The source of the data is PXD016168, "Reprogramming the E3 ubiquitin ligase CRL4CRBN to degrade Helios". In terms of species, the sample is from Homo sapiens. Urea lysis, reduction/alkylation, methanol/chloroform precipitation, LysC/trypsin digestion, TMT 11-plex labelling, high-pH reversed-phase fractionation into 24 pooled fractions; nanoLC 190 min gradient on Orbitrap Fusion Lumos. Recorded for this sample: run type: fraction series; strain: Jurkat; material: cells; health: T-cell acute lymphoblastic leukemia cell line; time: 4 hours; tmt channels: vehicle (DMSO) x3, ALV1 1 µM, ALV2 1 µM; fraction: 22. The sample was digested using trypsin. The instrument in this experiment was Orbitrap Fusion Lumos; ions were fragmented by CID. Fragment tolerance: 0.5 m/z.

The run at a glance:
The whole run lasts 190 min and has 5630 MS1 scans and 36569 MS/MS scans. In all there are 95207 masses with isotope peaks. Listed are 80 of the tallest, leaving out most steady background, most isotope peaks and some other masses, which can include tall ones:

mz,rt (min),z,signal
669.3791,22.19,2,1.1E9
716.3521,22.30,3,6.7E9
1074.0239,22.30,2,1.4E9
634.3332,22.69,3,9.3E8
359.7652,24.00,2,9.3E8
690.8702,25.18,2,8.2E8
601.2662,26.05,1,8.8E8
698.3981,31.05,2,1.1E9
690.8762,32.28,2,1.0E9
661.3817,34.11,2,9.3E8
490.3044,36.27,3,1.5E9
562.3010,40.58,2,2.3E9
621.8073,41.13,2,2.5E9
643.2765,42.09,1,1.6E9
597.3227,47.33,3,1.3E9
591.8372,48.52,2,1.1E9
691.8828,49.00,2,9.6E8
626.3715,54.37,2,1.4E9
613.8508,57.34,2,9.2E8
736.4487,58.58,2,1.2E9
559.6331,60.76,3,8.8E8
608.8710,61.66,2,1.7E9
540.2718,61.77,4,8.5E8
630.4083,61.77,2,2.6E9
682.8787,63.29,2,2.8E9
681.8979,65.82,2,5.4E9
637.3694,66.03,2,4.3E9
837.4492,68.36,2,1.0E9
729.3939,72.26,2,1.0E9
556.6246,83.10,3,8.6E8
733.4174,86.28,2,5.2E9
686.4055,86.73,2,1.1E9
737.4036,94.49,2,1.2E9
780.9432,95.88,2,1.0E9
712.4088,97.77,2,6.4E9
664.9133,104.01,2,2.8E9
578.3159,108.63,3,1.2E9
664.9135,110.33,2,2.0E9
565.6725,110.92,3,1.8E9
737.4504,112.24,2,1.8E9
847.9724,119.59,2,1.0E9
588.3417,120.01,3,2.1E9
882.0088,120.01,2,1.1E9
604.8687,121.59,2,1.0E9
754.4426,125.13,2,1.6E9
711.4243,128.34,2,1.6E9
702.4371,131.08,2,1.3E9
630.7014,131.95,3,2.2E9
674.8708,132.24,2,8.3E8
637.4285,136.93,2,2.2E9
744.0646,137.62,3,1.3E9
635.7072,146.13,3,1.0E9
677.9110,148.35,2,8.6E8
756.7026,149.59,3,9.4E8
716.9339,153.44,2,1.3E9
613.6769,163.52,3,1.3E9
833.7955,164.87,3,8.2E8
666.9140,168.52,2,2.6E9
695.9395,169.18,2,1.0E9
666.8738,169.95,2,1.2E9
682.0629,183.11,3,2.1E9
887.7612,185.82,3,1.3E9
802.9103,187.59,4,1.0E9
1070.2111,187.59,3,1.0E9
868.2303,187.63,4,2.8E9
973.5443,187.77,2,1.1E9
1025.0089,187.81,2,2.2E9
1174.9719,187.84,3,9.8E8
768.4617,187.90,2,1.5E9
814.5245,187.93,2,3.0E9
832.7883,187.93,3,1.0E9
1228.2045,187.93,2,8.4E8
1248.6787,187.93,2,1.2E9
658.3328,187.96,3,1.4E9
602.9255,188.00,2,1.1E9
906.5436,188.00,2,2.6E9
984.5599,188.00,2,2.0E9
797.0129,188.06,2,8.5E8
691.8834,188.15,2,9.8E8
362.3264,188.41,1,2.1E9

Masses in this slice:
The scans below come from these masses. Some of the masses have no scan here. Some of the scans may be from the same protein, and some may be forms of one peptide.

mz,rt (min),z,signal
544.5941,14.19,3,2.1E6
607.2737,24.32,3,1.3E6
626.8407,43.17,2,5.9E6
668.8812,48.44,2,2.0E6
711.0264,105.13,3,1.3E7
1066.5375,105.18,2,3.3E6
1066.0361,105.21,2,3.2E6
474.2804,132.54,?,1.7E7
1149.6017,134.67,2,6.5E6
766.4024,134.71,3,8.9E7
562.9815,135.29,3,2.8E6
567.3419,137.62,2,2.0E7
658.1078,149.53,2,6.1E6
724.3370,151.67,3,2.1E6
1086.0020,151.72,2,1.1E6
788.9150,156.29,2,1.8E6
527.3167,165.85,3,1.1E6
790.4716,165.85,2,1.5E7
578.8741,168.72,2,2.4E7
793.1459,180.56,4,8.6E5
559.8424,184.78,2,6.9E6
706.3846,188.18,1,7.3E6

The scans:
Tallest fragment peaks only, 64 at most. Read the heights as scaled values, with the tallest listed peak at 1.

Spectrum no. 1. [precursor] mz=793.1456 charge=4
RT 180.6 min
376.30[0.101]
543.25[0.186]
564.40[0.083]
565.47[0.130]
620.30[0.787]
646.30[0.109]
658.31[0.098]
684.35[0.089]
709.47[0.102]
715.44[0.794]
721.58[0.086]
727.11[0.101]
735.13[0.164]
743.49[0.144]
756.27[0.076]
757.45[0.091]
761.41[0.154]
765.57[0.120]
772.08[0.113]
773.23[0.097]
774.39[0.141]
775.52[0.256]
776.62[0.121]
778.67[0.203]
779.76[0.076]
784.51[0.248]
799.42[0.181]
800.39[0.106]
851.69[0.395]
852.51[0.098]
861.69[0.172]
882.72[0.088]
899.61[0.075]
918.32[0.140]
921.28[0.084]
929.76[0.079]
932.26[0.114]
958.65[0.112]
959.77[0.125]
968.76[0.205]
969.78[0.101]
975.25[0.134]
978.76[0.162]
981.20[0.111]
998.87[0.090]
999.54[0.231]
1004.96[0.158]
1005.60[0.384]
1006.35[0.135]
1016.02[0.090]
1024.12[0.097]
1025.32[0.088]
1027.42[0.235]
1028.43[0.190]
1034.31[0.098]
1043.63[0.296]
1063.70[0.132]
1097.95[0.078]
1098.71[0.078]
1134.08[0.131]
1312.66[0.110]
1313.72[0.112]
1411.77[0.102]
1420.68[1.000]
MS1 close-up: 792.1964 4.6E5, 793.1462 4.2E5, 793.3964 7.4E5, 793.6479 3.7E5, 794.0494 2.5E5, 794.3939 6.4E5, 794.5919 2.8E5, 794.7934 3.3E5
Assigned peaks: {"975.25": "y8", "851.69": "y15++", "929.76": "y16++ +R", "620.30": "y16+++", "715.44": "y19+++ +AVD", "684.35": "b3 +(tmt)-FC(cam)F", "799.42": "b4 +D", "1027.42": "b6 +VE", "1312.66": "b9 +AVD", "735.13": "b10++ +R", "861.69": "b13++ +PGV", "918.32": "b14++ +I", "968.76": "b15++ +T", "1034.31": "b16++ +M", "1097.95": "b17++ +Q", "1420.68": "b23++", "774.39": "y13++ or y6-NH3", "800.39": "b4 iso1", "1028.43": "b6 iso1", "1313.72": "b9 iso1"}
Best match: (tmt)-FC(cam)FDVEAVDRPGVITMQALSEEDRR
Est. probability: 99%
From: Rho GTPase-activating protein 26 (ARHGAP26, Q9UNA1)

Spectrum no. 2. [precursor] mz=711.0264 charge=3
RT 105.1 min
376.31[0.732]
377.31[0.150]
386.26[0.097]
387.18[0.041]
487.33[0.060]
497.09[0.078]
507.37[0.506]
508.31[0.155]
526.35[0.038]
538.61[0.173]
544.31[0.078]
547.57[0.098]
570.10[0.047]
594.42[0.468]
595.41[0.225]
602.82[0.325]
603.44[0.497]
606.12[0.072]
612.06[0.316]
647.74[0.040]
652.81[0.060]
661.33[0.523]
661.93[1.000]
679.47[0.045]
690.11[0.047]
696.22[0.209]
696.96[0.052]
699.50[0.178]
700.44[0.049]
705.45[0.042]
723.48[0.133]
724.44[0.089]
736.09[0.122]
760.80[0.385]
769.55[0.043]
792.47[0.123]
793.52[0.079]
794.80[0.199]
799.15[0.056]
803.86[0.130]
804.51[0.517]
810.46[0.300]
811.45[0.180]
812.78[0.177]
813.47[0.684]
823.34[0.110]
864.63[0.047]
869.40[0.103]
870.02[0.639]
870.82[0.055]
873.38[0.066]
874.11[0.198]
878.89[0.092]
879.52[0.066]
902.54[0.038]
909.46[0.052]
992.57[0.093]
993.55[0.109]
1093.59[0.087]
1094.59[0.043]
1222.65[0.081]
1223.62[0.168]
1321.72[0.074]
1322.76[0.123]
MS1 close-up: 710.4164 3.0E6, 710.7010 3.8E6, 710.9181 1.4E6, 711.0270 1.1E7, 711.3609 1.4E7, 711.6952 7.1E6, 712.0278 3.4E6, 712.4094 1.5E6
Assigned peaks: {"376.31": "y1 +K(tmt)", "507.37": "y2 +M", "594.42": "y3 +S", "723.48": "y4 +E", "810.46": "y5 +S", "909.46": "y6 +V", "823.34": "y12++", "487.33": "b2 +(tmt)-EQ", "879.52": "b5 +NYD", "992.57": "b6 +L", "1093.59": "b7 +T", "547.57": "b7++", "1222.65": "b8 +E", "612.06": "b8++", "1321.72": "b9 +V", "661.33": "b9++", "769.55": "b11++ +SE", "812.78": "b12++ +S", "792.47": "y5-H2O", "538.61": "b7-H2O++", "602.82": "b8-H2O++", "803.86": "b12-H2O++", "869.40": "b13-H2O++", "377.31": "y1 iso1", "508.31": "y2 iso1", "595.41": "y3 iso1", "811.45": "y5 iso1", "1094.59": "b7 iso1"}
Best match: (tmt)-EQNYDLTEVSESMK(tmt)
Est. probability: 99%
From: Protein ecdysoneless homolog (ECD, O95905)

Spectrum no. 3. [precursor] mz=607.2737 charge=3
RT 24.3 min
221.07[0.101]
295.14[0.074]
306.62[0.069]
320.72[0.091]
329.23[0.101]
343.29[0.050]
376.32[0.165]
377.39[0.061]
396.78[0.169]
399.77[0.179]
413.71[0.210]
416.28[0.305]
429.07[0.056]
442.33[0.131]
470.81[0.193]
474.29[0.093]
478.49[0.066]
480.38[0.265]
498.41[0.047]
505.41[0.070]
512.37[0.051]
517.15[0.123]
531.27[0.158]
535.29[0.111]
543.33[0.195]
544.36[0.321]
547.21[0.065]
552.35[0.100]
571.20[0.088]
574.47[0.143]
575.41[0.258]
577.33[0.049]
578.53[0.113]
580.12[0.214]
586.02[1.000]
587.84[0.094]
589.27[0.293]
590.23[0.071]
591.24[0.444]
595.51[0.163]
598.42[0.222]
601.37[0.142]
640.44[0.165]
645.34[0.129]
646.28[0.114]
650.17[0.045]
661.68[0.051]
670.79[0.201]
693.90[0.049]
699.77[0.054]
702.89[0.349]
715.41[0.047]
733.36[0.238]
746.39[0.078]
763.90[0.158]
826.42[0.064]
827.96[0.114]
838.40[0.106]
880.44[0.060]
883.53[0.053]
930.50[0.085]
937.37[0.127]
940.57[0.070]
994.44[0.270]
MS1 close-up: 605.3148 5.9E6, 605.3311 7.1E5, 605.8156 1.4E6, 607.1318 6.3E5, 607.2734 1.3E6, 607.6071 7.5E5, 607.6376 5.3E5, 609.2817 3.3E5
Assigned peaks: {"329.23": "y3 +PGR", "416.28": "y4 +S", "531.27": "y5 +D", "646.28": "y6 +D", "733.36": "y7 +S", "880.44": "y8 +M(ox)", "937.37": "y9 +G", "994.44": "y10 +G", "670.79": "y12++ +C(cam)W", "343.29": "b1 +(tmt)-I", "480.38": "b2 +H", "640.44": "b3 +C(cam)", "320.72": "b3++", "826.42": "b4 +W", "413.71": "b4++", "883.53": "b5 +G", "442.33": "b5++", "940.57": "b6 +G", "470.81": "b6++", "544.36": "b7++ +M(ox)", "587.84": "b8++ +S", "645.34": "b9++ +D", "702.89": "b10++ +D", "746.39": "b11++ +S", "715.41": "y7-H2O", "535.29": "b7-H2O++", "693.90": "b10-H2O++", "601.37": "p-H2O+++"}
Best match: (tmt)-IHC(cam)WGGM(ox)SDDSPGR
Est. probability: 99%
From: Cytosolic endo-beta-N-acetylglucosaminidase (ENGASE, Q8NFI3)

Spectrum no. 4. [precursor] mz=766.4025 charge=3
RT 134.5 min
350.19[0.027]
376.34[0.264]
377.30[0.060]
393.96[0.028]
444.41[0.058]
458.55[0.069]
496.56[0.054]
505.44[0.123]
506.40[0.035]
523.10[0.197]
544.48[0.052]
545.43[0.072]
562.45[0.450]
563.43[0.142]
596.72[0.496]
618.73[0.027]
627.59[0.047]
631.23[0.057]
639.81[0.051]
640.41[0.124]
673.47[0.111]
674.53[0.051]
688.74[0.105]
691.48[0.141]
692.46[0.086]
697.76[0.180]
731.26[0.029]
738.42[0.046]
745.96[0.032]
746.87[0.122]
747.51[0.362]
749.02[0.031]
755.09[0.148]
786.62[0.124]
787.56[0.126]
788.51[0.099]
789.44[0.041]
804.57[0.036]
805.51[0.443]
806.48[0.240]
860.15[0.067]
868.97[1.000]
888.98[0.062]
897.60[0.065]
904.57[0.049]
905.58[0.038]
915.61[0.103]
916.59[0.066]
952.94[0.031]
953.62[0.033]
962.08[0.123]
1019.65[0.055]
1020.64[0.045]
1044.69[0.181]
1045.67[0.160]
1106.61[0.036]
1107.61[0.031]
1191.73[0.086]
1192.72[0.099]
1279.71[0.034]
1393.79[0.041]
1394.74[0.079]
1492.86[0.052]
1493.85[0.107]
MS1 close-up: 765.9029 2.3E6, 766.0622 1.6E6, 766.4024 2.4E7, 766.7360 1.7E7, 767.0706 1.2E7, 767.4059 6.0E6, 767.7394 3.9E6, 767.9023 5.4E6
Assigned peaks: {"376.34": "y1 +K(tmt)", "505.44": "y2 +E", "562.45": "y3 +G", "691.48": "y4 +E", "805.51": "y5 +N", "904.57": "y6 +V", "1019.65": "y7 +D", "1106.61": "y8 +S", "627.59": "y9++ +F", "444.41": "b2 +(tmt)-TI", "673.47": "b4 +TQ", "786.62": "b5 +I", "915.61": "b6 +E", "1044.69": "b7 +E", "523.10": "b7++", "1191.73": "b8 +F", "596.72": "b8++", "1393.79": "b10 +SD", "697.76": "b10++", "1492.86": "b11 +V", "746.87": "b11++", "544.48": "y3-H2O", "787.56": "y5-H2O", "897.60": "b6-H2O", "688.74": "b10-H2O++", "377.30": "y1 iso1", "506.40": "y2 iso1", "563.43": "y3 iso1", "806.48": "y5 iso1", "916.59": "b6 iso1", "1020.64": "y7 iso1", "1107.61": "y8 iso1"}
Best match: (tmt)-TITQIEEFSDVNEGEK(tmt)
Est. probability: 99%
From: Polycomb protein SUZ12 (SUZ12, Q15022)

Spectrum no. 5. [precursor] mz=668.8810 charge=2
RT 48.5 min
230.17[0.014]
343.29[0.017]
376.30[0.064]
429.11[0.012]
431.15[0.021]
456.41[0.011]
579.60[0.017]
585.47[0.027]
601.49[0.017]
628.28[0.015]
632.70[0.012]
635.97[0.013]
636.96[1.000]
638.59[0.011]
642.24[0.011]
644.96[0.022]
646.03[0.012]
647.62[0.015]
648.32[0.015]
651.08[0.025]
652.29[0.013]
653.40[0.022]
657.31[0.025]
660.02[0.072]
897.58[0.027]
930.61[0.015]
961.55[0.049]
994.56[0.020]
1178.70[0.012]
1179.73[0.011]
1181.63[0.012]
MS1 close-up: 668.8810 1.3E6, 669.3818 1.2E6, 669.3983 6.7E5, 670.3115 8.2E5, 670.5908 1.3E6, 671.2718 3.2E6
Assigned peaks: {"376.30": "y1 +K(tmt)", "994.56": "y6", "343.29": "b1 +(tmt)-I", "456.41": "b2 +L", "585.47": "b3 +E", "961.55": "b6 +M(ox)ND", "660.02": "p-H2O++"}
Best match: (tmt)-ILEM(ox)NDK(tmt)
Est. probability: 85%
Not ruled out: something else - 15%
From: MORC family CW-type zinc finger protein 3 (MORC3, Q14149)

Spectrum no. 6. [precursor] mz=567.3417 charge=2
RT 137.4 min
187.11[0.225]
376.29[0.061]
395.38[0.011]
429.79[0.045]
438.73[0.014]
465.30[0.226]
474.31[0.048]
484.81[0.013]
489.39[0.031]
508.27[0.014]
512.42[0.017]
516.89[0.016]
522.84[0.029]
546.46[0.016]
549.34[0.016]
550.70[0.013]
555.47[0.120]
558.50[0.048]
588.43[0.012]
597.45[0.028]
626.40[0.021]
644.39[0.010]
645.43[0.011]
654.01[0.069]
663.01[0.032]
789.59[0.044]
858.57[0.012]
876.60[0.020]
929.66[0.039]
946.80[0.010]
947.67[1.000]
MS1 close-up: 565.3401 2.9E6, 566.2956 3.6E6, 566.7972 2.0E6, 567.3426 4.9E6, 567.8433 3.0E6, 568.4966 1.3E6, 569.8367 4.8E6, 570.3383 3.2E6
Assigned peaks: {"187.11": "y2 +PA", "626.40": "b4", "789.59": "b5 +Y", "876.60": "b6 +S", "947.67": "b7 +A", "858.57": "b6-H2O", "929.66": "b7-H2O", "558.50": "p-H2O++"}
Best match: (tmt)-AVLLYSAPA
Est. probability: 99%
From: Cytosolic endo-beta-N-acetylglucosaminidase (ENGASE, Q8NFI3)

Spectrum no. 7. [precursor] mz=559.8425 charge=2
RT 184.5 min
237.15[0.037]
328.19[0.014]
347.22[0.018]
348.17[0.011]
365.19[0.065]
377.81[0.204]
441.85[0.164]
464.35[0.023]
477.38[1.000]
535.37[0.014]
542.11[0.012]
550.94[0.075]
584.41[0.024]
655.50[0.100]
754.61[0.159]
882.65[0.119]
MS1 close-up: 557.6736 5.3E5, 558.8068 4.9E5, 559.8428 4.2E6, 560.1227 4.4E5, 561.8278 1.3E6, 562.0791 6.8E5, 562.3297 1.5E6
Assigned peaks: {"237.15": "y2 +AF", "365.19": "y3 +Q", "464.35": "y4 +V", "535.37": "y5 +A", "584.41": "b4", "655.50": "b5 +A", "754.61": "b6 +V", "882.65": "b7 +Q", "347.22": "y3-H2O", "550.94": "p-H2O++"}
Best match: (tmt)-LVAAAVQAF
Est. probability: 99%
From: Protein ecdysoneless homolog (ECD, O95905)

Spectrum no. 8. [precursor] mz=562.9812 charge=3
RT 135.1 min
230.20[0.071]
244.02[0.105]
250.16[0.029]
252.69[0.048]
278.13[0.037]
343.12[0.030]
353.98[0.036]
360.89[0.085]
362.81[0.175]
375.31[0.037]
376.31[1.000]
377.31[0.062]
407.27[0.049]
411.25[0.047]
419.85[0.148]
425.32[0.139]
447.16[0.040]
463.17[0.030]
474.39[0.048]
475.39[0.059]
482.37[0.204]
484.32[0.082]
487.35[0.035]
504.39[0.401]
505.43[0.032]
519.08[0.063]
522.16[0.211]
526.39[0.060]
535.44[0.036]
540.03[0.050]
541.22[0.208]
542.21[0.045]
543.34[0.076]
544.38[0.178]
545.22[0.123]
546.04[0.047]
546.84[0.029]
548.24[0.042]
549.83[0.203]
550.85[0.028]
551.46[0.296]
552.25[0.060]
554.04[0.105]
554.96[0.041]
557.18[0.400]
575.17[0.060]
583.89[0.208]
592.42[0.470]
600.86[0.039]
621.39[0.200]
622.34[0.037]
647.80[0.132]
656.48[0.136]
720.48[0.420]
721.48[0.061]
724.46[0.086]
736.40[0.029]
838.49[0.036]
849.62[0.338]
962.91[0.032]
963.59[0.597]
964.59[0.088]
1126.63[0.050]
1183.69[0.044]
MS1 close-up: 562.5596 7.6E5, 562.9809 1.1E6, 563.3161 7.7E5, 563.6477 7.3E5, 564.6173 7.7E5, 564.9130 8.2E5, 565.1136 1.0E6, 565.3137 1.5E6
Assigned peaks: {"376.31": "y1 +K(tmt)", "504.39": "y2 +Q", "252.69": "y2++", "724.46": "y4 +YG", "362.81": "y4++", "838.49": "y5 +N", "419.85": "y5++", "484.32": "y6++ +E", "474.39": "b2 +(tmt)-ML", "621.39": "b3 +F", "720.48": "b4 +V", "360.89": "b4++", "849.62": "b5 +E", "425.32": "b5++", "963.59": "b6 +N", "482.37": "b6++", "1126.63": "b7 +Y", "1183.69": "b8 +G", "592.42": "b8++", "656.48": "b9++ +Q", "487.35": "y2-NH3", "543.34": "y3-H2O", "544.38": "y3-NH3", "557.18": "p-H2O+++", "377.31": "y1 iso1", "505.43": "y2 iso1", "622.34": "b3 iso1", "721.48": "b4 iso1", "964.59": "b6 iso1"}
Best match: (tmt)-MLFVENYGQK(tmt)
Est. probability: 99%
From: Polycomb protein SUZ12 (SUZ12, Q15022)

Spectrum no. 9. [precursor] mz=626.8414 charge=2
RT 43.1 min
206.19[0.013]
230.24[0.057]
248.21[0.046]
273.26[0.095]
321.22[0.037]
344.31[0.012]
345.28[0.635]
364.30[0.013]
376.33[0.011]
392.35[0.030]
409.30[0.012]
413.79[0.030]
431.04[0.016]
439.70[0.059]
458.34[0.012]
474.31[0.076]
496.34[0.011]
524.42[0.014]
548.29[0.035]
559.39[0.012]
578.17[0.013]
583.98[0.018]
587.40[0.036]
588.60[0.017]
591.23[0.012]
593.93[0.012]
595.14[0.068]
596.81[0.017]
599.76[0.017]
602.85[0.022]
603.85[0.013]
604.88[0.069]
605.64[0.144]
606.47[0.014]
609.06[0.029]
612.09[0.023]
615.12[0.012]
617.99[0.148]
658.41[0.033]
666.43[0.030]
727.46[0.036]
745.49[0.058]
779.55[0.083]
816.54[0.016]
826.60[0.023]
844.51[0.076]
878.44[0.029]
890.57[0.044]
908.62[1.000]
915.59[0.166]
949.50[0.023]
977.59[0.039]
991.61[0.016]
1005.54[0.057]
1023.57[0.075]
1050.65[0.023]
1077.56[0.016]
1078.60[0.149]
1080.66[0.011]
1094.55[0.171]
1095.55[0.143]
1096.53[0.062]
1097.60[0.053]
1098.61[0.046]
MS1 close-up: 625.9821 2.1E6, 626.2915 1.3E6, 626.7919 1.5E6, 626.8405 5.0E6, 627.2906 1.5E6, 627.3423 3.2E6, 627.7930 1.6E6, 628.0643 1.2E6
Assigned peaks: {"409.30": "y3 +AYR", "666.43": "y6 +ASV", "779.55": "y7 +I", "908.62": "y8 +E", "345.28": "b1 +(tmt)-N(deam)", "474.31": "b2 +E", "587.40": "b3 +I", "658.41": "b4 +A", "745.49": "b5 +S", "844.51": "b6 +V", "915.59": "b7 +A", "1078.60": "b8 +Y", "321.22": "y2-NH3", "392.35": "y3-NH3", "890.57": "y8-H2O", "727.46": "b5-H2O", "826.60": "b6-H2O", "1050.65": "a8", "617.99": "p-H2O++", "588.60": "b3 iso1"}
Best match: (tmt)-N(deam)EIASVAYR
Est. probability: 99%
From: Eukaryotic translation initiation factor 3 subunit D (EIF3D, O15371)

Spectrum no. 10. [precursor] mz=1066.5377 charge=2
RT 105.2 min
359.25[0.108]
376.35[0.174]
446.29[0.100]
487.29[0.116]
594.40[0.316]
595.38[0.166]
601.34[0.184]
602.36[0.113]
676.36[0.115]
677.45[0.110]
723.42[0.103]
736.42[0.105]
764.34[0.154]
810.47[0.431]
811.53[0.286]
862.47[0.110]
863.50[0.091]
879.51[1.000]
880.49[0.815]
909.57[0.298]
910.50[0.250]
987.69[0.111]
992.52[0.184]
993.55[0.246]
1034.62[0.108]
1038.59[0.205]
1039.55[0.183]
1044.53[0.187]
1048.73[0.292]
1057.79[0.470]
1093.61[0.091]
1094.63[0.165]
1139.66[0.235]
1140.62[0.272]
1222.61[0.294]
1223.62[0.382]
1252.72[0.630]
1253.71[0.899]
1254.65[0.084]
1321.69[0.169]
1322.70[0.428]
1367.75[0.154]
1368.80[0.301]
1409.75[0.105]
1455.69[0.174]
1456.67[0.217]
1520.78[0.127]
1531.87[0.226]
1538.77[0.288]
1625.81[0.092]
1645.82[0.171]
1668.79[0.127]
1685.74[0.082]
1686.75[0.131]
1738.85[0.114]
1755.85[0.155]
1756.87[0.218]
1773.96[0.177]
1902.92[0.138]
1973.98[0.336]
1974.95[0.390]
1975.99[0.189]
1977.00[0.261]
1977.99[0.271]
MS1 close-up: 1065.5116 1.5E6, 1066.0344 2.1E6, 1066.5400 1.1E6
Assigned peaks: {"376.35": "y1 +K(tmt)", "594.40": "y3 +SM", "723.42": "y4 +E", "810.47": "y5 +S", "909.57": "y6 +V", "1038.59": "y7 +E", "1139.66": "y8 +T", "1252.72": "y9 +L", "1367.75": "y10 +D", "359.25": "b1 +(tmt)-E", "487.29": "b2 +Q", "601.34": "b3 +N", "764.34": "b4 +Y", "879.51": "b5 +D", "992.52": "b6 +L", "1093.61": "b7 +T", "1222.61": "b8 +E", "1321.69": "b9 +V", "1755.85": "b13", "862.47": "b5-NH3", "1520.78": "b11-NH3", "1738.85": "b13-NH3", "736.42": "a4", "595.38": "y3 iso1", "811.53": "y5 iso1"}
Best match: (tmt)-EQNYDLTEVSESMK(tmt) selected as M+1
Est. probability: 60%
Not ruled out: (tmt)-EQN(deam)YDLTEVSESMK(tmt) - 35%
From: Protein ecdysoneless homolog (ECD, O95905)

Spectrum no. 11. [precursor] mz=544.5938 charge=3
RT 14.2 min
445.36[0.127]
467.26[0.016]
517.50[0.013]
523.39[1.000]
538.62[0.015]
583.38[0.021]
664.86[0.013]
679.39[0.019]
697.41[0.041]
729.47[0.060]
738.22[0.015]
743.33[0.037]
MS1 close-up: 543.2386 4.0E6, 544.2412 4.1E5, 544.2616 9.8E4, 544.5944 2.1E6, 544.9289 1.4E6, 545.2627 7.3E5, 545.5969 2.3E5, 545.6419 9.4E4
Assigned peaks: {"743.33": "y5", "445.36": "b5++", "583.38": "b7++ +M(ox)E", "729.47": "b9++ +YE"}
Best match: (tmt)-RPYQDM(ox)EYER
Est. probability: 90%
From: Isoform 5 of RNA-binding protein 10 (RBM10, P98175-5)

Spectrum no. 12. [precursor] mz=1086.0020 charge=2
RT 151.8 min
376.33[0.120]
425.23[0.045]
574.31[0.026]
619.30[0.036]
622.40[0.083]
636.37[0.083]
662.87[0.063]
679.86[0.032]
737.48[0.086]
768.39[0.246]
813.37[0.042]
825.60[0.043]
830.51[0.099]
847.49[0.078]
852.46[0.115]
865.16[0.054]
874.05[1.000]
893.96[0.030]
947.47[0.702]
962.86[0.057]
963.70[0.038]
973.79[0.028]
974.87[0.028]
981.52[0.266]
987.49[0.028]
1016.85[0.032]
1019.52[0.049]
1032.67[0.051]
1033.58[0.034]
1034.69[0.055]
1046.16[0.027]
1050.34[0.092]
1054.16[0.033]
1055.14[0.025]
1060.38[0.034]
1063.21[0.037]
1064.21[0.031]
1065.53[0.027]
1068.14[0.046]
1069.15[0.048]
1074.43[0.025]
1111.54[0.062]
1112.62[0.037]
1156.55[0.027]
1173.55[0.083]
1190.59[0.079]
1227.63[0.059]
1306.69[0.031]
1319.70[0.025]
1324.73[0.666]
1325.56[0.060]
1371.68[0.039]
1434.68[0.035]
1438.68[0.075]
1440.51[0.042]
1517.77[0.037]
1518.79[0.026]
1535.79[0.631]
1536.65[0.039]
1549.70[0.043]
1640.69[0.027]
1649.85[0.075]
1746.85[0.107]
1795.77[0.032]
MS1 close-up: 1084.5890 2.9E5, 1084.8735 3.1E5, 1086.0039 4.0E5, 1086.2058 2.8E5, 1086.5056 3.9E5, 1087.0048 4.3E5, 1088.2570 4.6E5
Assigned peaks: {"376.33": "y1 +K(tmt)", "622.40": "y3 +MD", "737.48": "y4 +D", "852.46": "y5 +D", "981.52": "y6 +E", "1227.63": "y8 +FV", "1324.73": "y9 +P", "662.87": "y9++", "1438.68": "y10 +N", "1535.79": "y11 +P", "768.39": "y11++", "1649.85": "y12 +N", "825.60": "y12++", "1746.85": "y13 +P", "874.05": "y13++", "947.47": "y14++ +F", "425.23": "b3 +YNF", "636.37": "b5 +PN", "847.49": "b7 +PN", "1190.59": "b10 +PFV", "1319.70": "b11 +E", "1434.68": "b12 +D", "1549.70": "b13 +D", "1795.77": "b15 +MD", "1306.69": "y9-H2O", "1517.77": "y11-H2O", "619.30": "b5-NH3", "830.51": "b7-NH3", "1074.43": "b9-NH3", "1173.55": "b10-NH3", "1325.56": "y9 iso1", "1536.65": "y11 iso1"}
Best match: YNFPNPNPFVEDDMDK(tmt)
Est. probability: 99%
From: Eukaryotic translation initiation factor 3 subunit D (EIF3D, O15371)

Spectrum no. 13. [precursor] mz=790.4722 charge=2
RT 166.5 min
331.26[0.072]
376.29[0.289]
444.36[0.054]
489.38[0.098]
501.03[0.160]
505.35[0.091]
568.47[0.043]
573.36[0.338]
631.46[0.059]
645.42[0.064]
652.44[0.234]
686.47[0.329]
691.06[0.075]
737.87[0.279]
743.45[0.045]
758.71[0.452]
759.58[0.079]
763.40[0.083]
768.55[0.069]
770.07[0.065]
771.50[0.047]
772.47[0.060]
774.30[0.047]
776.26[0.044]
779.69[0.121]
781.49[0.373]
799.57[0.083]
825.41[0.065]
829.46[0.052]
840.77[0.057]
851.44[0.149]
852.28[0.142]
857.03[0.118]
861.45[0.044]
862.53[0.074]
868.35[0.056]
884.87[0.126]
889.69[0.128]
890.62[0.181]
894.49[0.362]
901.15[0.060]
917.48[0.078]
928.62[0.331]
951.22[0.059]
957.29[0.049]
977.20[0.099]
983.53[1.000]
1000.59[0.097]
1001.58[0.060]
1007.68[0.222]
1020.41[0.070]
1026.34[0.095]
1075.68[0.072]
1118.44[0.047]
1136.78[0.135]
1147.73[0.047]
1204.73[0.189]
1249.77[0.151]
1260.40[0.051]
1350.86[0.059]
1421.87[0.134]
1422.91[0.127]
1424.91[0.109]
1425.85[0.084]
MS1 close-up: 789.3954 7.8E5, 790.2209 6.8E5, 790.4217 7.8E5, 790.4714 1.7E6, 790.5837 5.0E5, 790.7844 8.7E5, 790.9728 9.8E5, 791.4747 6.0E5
Assigned peaks: {"376.29": "y1 +K(tmt)", "505.35": "y2 +E", "652.44": "y3 +F", "894.49": "y5 +IE", "1007.68": "y6 +L", "1136.78": "y7 +E", "1249.77": "y8 +I", "331.26": "b1 +(tmt)-T", "444.36": "b2 +I", "573.36": "b3 +E", "686.47": "b4 +L", "799.57": "b5 +I", "928.62": "b6 +E", "1075.68": "b7 +F", "1204.73": "b8 +E", "763.40": "y4-H2O", "771.50": "a5"}
Best match: (tmt)-TIELIEFEK(tmt)
Est. probability: 99%
From: DNA-directed RNA polymerase III subunit RPC2 (POLR3B, Q9NW08)

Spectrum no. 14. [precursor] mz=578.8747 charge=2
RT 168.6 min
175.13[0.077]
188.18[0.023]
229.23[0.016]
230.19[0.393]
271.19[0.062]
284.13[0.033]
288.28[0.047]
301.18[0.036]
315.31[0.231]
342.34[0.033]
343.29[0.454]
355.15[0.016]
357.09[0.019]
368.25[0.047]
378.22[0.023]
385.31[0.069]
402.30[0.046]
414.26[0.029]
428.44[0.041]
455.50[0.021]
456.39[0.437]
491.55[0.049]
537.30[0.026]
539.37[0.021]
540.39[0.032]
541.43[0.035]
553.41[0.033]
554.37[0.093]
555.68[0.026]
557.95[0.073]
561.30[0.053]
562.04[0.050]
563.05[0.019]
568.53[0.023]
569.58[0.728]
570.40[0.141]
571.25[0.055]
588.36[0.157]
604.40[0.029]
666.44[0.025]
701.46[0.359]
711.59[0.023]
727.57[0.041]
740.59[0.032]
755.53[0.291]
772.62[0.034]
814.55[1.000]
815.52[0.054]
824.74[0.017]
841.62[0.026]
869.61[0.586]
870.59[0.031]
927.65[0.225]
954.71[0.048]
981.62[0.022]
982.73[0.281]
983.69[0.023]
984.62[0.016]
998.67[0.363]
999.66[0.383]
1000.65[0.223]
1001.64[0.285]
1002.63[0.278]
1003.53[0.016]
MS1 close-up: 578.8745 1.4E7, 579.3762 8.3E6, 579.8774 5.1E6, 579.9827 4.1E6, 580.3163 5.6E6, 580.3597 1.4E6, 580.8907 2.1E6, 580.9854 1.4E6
Assigned peaks: {"175.13": "y1 +R", "288.28": "y2 +L", "402.30": "y3 +N", "588.36": "y4 +W", "701.46": "y5 +I", "814.55": "y6 +I", "343.29": "b1 +(tmt)-I", "456.39": "b2 +I", "755.53": "b4 +IW", "869.61": "b5 +N", "982.73": "b6 +L", "271.19": "y2-NH3", "385.31": "y3-NH3", "315.31": "a1", "428.44": "a2", "541.43": "a3", "727.57": "a4", "841.62": "a5", "954.71": "a6", "815.52": "y6 iso1", "870.59": "b5 iso1", "983.69": "b6 iso1"}
Best match: (tmt)-IIIWNLR
Est. probability: 99%
From: MORC family CW-type zinc finger protein 3 (MORC3, Q14149)

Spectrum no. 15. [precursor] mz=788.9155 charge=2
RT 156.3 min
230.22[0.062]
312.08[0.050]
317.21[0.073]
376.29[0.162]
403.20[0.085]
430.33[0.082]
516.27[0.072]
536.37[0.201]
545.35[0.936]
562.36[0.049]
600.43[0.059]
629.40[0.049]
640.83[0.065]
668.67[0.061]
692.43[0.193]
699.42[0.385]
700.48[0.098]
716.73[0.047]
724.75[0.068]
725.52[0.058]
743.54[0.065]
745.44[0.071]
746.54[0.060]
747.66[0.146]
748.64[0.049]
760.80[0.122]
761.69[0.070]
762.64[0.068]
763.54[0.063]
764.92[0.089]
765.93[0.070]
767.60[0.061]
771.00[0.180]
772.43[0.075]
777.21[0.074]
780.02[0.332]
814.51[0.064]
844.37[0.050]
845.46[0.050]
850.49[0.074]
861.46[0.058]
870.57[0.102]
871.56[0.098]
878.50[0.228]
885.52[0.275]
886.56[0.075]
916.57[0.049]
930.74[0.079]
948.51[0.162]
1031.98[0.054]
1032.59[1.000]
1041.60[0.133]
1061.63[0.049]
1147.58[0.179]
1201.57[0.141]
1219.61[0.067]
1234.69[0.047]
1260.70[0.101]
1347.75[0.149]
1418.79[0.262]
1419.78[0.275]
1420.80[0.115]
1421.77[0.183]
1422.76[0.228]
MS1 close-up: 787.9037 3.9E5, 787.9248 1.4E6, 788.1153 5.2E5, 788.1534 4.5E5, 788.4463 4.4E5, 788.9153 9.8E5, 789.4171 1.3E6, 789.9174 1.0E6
Assigned peaks: {"376.29": "y1 +K(tmt)", "536.37": "y2 +C(cam)", "699.42": "y3 +Y", "885.52": "y4 +W", "1032.59": "y5 +F", "1147.58": "y6 +D", "1260.70": "y7 +L", "317.21": "b1 +(tmt)-S", "430.33": "b2 +L", "545.35": "b3 +D", "692.43": "b4 +F", "878.50": "b5 +W", "1041.60": "b6 +Y", "1201.57": "b7 +C(cam)", "861.46": "b5-NH3", "850.49": "a5", "780.02": "p-H2O++", "700.48": "y3 iso1", "886.56": "y4 iso1"}
Best match: (tmt)-SLDFWYC(cam)K(tmt)
Est. probability: 99%
From: RNA-binding protein 6 (RBM6, P78332)

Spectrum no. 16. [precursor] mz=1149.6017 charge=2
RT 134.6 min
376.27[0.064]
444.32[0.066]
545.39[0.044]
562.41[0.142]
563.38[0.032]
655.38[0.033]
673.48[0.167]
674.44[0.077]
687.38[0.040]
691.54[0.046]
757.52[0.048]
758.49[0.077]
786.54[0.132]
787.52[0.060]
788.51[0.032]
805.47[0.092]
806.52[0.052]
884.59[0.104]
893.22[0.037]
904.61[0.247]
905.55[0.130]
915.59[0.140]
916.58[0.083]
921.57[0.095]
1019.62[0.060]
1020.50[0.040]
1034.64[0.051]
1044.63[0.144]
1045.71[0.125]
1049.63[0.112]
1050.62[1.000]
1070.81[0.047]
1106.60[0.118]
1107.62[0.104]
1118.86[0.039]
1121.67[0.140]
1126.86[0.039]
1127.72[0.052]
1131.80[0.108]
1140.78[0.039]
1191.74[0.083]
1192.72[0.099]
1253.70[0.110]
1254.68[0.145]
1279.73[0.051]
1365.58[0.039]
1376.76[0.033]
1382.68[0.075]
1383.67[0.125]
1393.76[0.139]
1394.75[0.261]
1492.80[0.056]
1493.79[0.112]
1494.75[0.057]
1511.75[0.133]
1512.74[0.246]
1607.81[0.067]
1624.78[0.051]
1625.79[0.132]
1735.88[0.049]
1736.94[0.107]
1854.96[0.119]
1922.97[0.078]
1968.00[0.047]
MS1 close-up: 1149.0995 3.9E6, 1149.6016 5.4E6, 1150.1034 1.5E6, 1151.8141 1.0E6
Assigned peaks: {"376.27": "y1 +K(tmt)", "562.41": "y3 +GE", "691.54": "y4 +E", "805.47": "y5 +N", "904.61": "y6 +V", "1019.62": "y7 +D", "1106.60": "y8 +S", "1253.70": "y9 +F", "1382.68": "y10 +E", "1511.75": "y11 +E", "1624.78": "y12 +I", "444.32": "b2 +(tmt)-TI", "673.48": "b4 +TQ", "786.54": "b5 +I", "915.59": "b6 +E", "1044.63": "b7 +E", "1191.74": "b8 +F", "1393.76": "b10 +SD", "1492.80": "b11 +V", "1493.79": "y11-H2O", "1607.81": "y12-NH3", "655.38": "b4-H2O", "1376.76": "b10-NH3", "758.49": "a5", "563.38": "y3 iso1", "806.52": "y5 iso1", "905.55": "y6 iso1", "916.58": "b6 iso1", "1020.50": "y7 iso1", "1107.62": "y8 iso1"}
Best match: (tmt)-TITQIEEFSDVNEGEK(tmt) selected as M+1
Est. probability: 95%
From: Polycomb protein SUZ12 (SUZ12, Q15022)

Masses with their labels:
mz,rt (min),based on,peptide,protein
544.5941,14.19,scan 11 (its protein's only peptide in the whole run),(tmt)-RPYQDM(ox)EYER,RBM10 (rests on one peptide)
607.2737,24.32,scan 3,(tmt)-IHC(cam)WGGM(ox)SDDSPGR,ENGASE
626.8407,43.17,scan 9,(tmt)-N(deam)EIASVAYR,EIF3D
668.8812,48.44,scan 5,(tmt)-ILEM(ox)NDK(tmt),MORC3
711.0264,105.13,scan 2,(tmt)-EQNYDLTEVSESMK(tmt),ECD
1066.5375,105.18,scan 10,(tmt)-EQNYDLTEVSESMK(tmt) selected as M+1 (uncertain),ECD
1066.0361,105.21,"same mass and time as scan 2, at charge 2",(tmt)-EQNYDLTEVSESMK(tmt),ECD
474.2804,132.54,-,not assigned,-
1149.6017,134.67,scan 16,(tmt)-TITQIEEFSDVNEGEK(tmt) selected as M+1,SUZ12
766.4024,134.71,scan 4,(tmt)-TITQIEEFSDVNEGEK(tmt),SUZ12
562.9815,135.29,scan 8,(tmt)-MLFVENYGQK(tmt),SUZ12
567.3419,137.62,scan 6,(tmt)-AVLLYSAPA,ENGASE
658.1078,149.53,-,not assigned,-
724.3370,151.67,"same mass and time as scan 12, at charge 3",YNFPNPNPFVEDDMDK(tmt),EIF3D
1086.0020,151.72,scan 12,YNFPNPNPFVEDDMDK(tmt),EIF3D
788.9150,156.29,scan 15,(tmt)-SLDFWYC(cam)K(tmt),RBM6
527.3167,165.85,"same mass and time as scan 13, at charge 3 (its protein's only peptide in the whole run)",(tmt)-TIELIEFEK(tmt),POLR3B (rests on one peptide)
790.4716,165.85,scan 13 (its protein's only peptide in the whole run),(tmt)-TIELIEFEK(tmt),POLR3B (rests on one peptide)
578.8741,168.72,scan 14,(tmt)-IIIWNLR,MORC3
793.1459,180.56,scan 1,(tmt)-FC(cam)FDVEAVDRPGVITMQALSEEDRR,ARHGAP26
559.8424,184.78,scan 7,(tmt)-LVAAAVQAF,ECD
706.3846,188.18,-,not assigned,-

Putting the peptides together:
- Scans 2, 7 and 10: 2 peptides of Protein ecdysoneless homolog (ECD, O95905). These scans cover residues 227-235 and 445-458 of its 644 residues.
- Scans 3 and 6: 2 peptides of Cytosolic endo-beta-N-acetylglucosaminidase (ENGASE, Q8NFI3). These scans cover residues 663-676 and 735-743 of its 743 residues.
- Scans 4, 8 and 16: 2 peptides of Polycomb protein SUZ12 (SUZ12, Q15022). These scans cover residues 596-611 and 637-646 of its 739 residues.
- Scans 5 and 14: 2 peptides of MORC family CW-type zinc finger protein 3 (MORC3, Q14149). These scans cover residues 196-202 and 731-737 of its 939 residues.
- Scans 9 and 12: 2 peptides of Eukaryotic translation initiation factor 3 subunit D (EIF3D, O15371). These scans cover residues 335-359 of its 548 residues.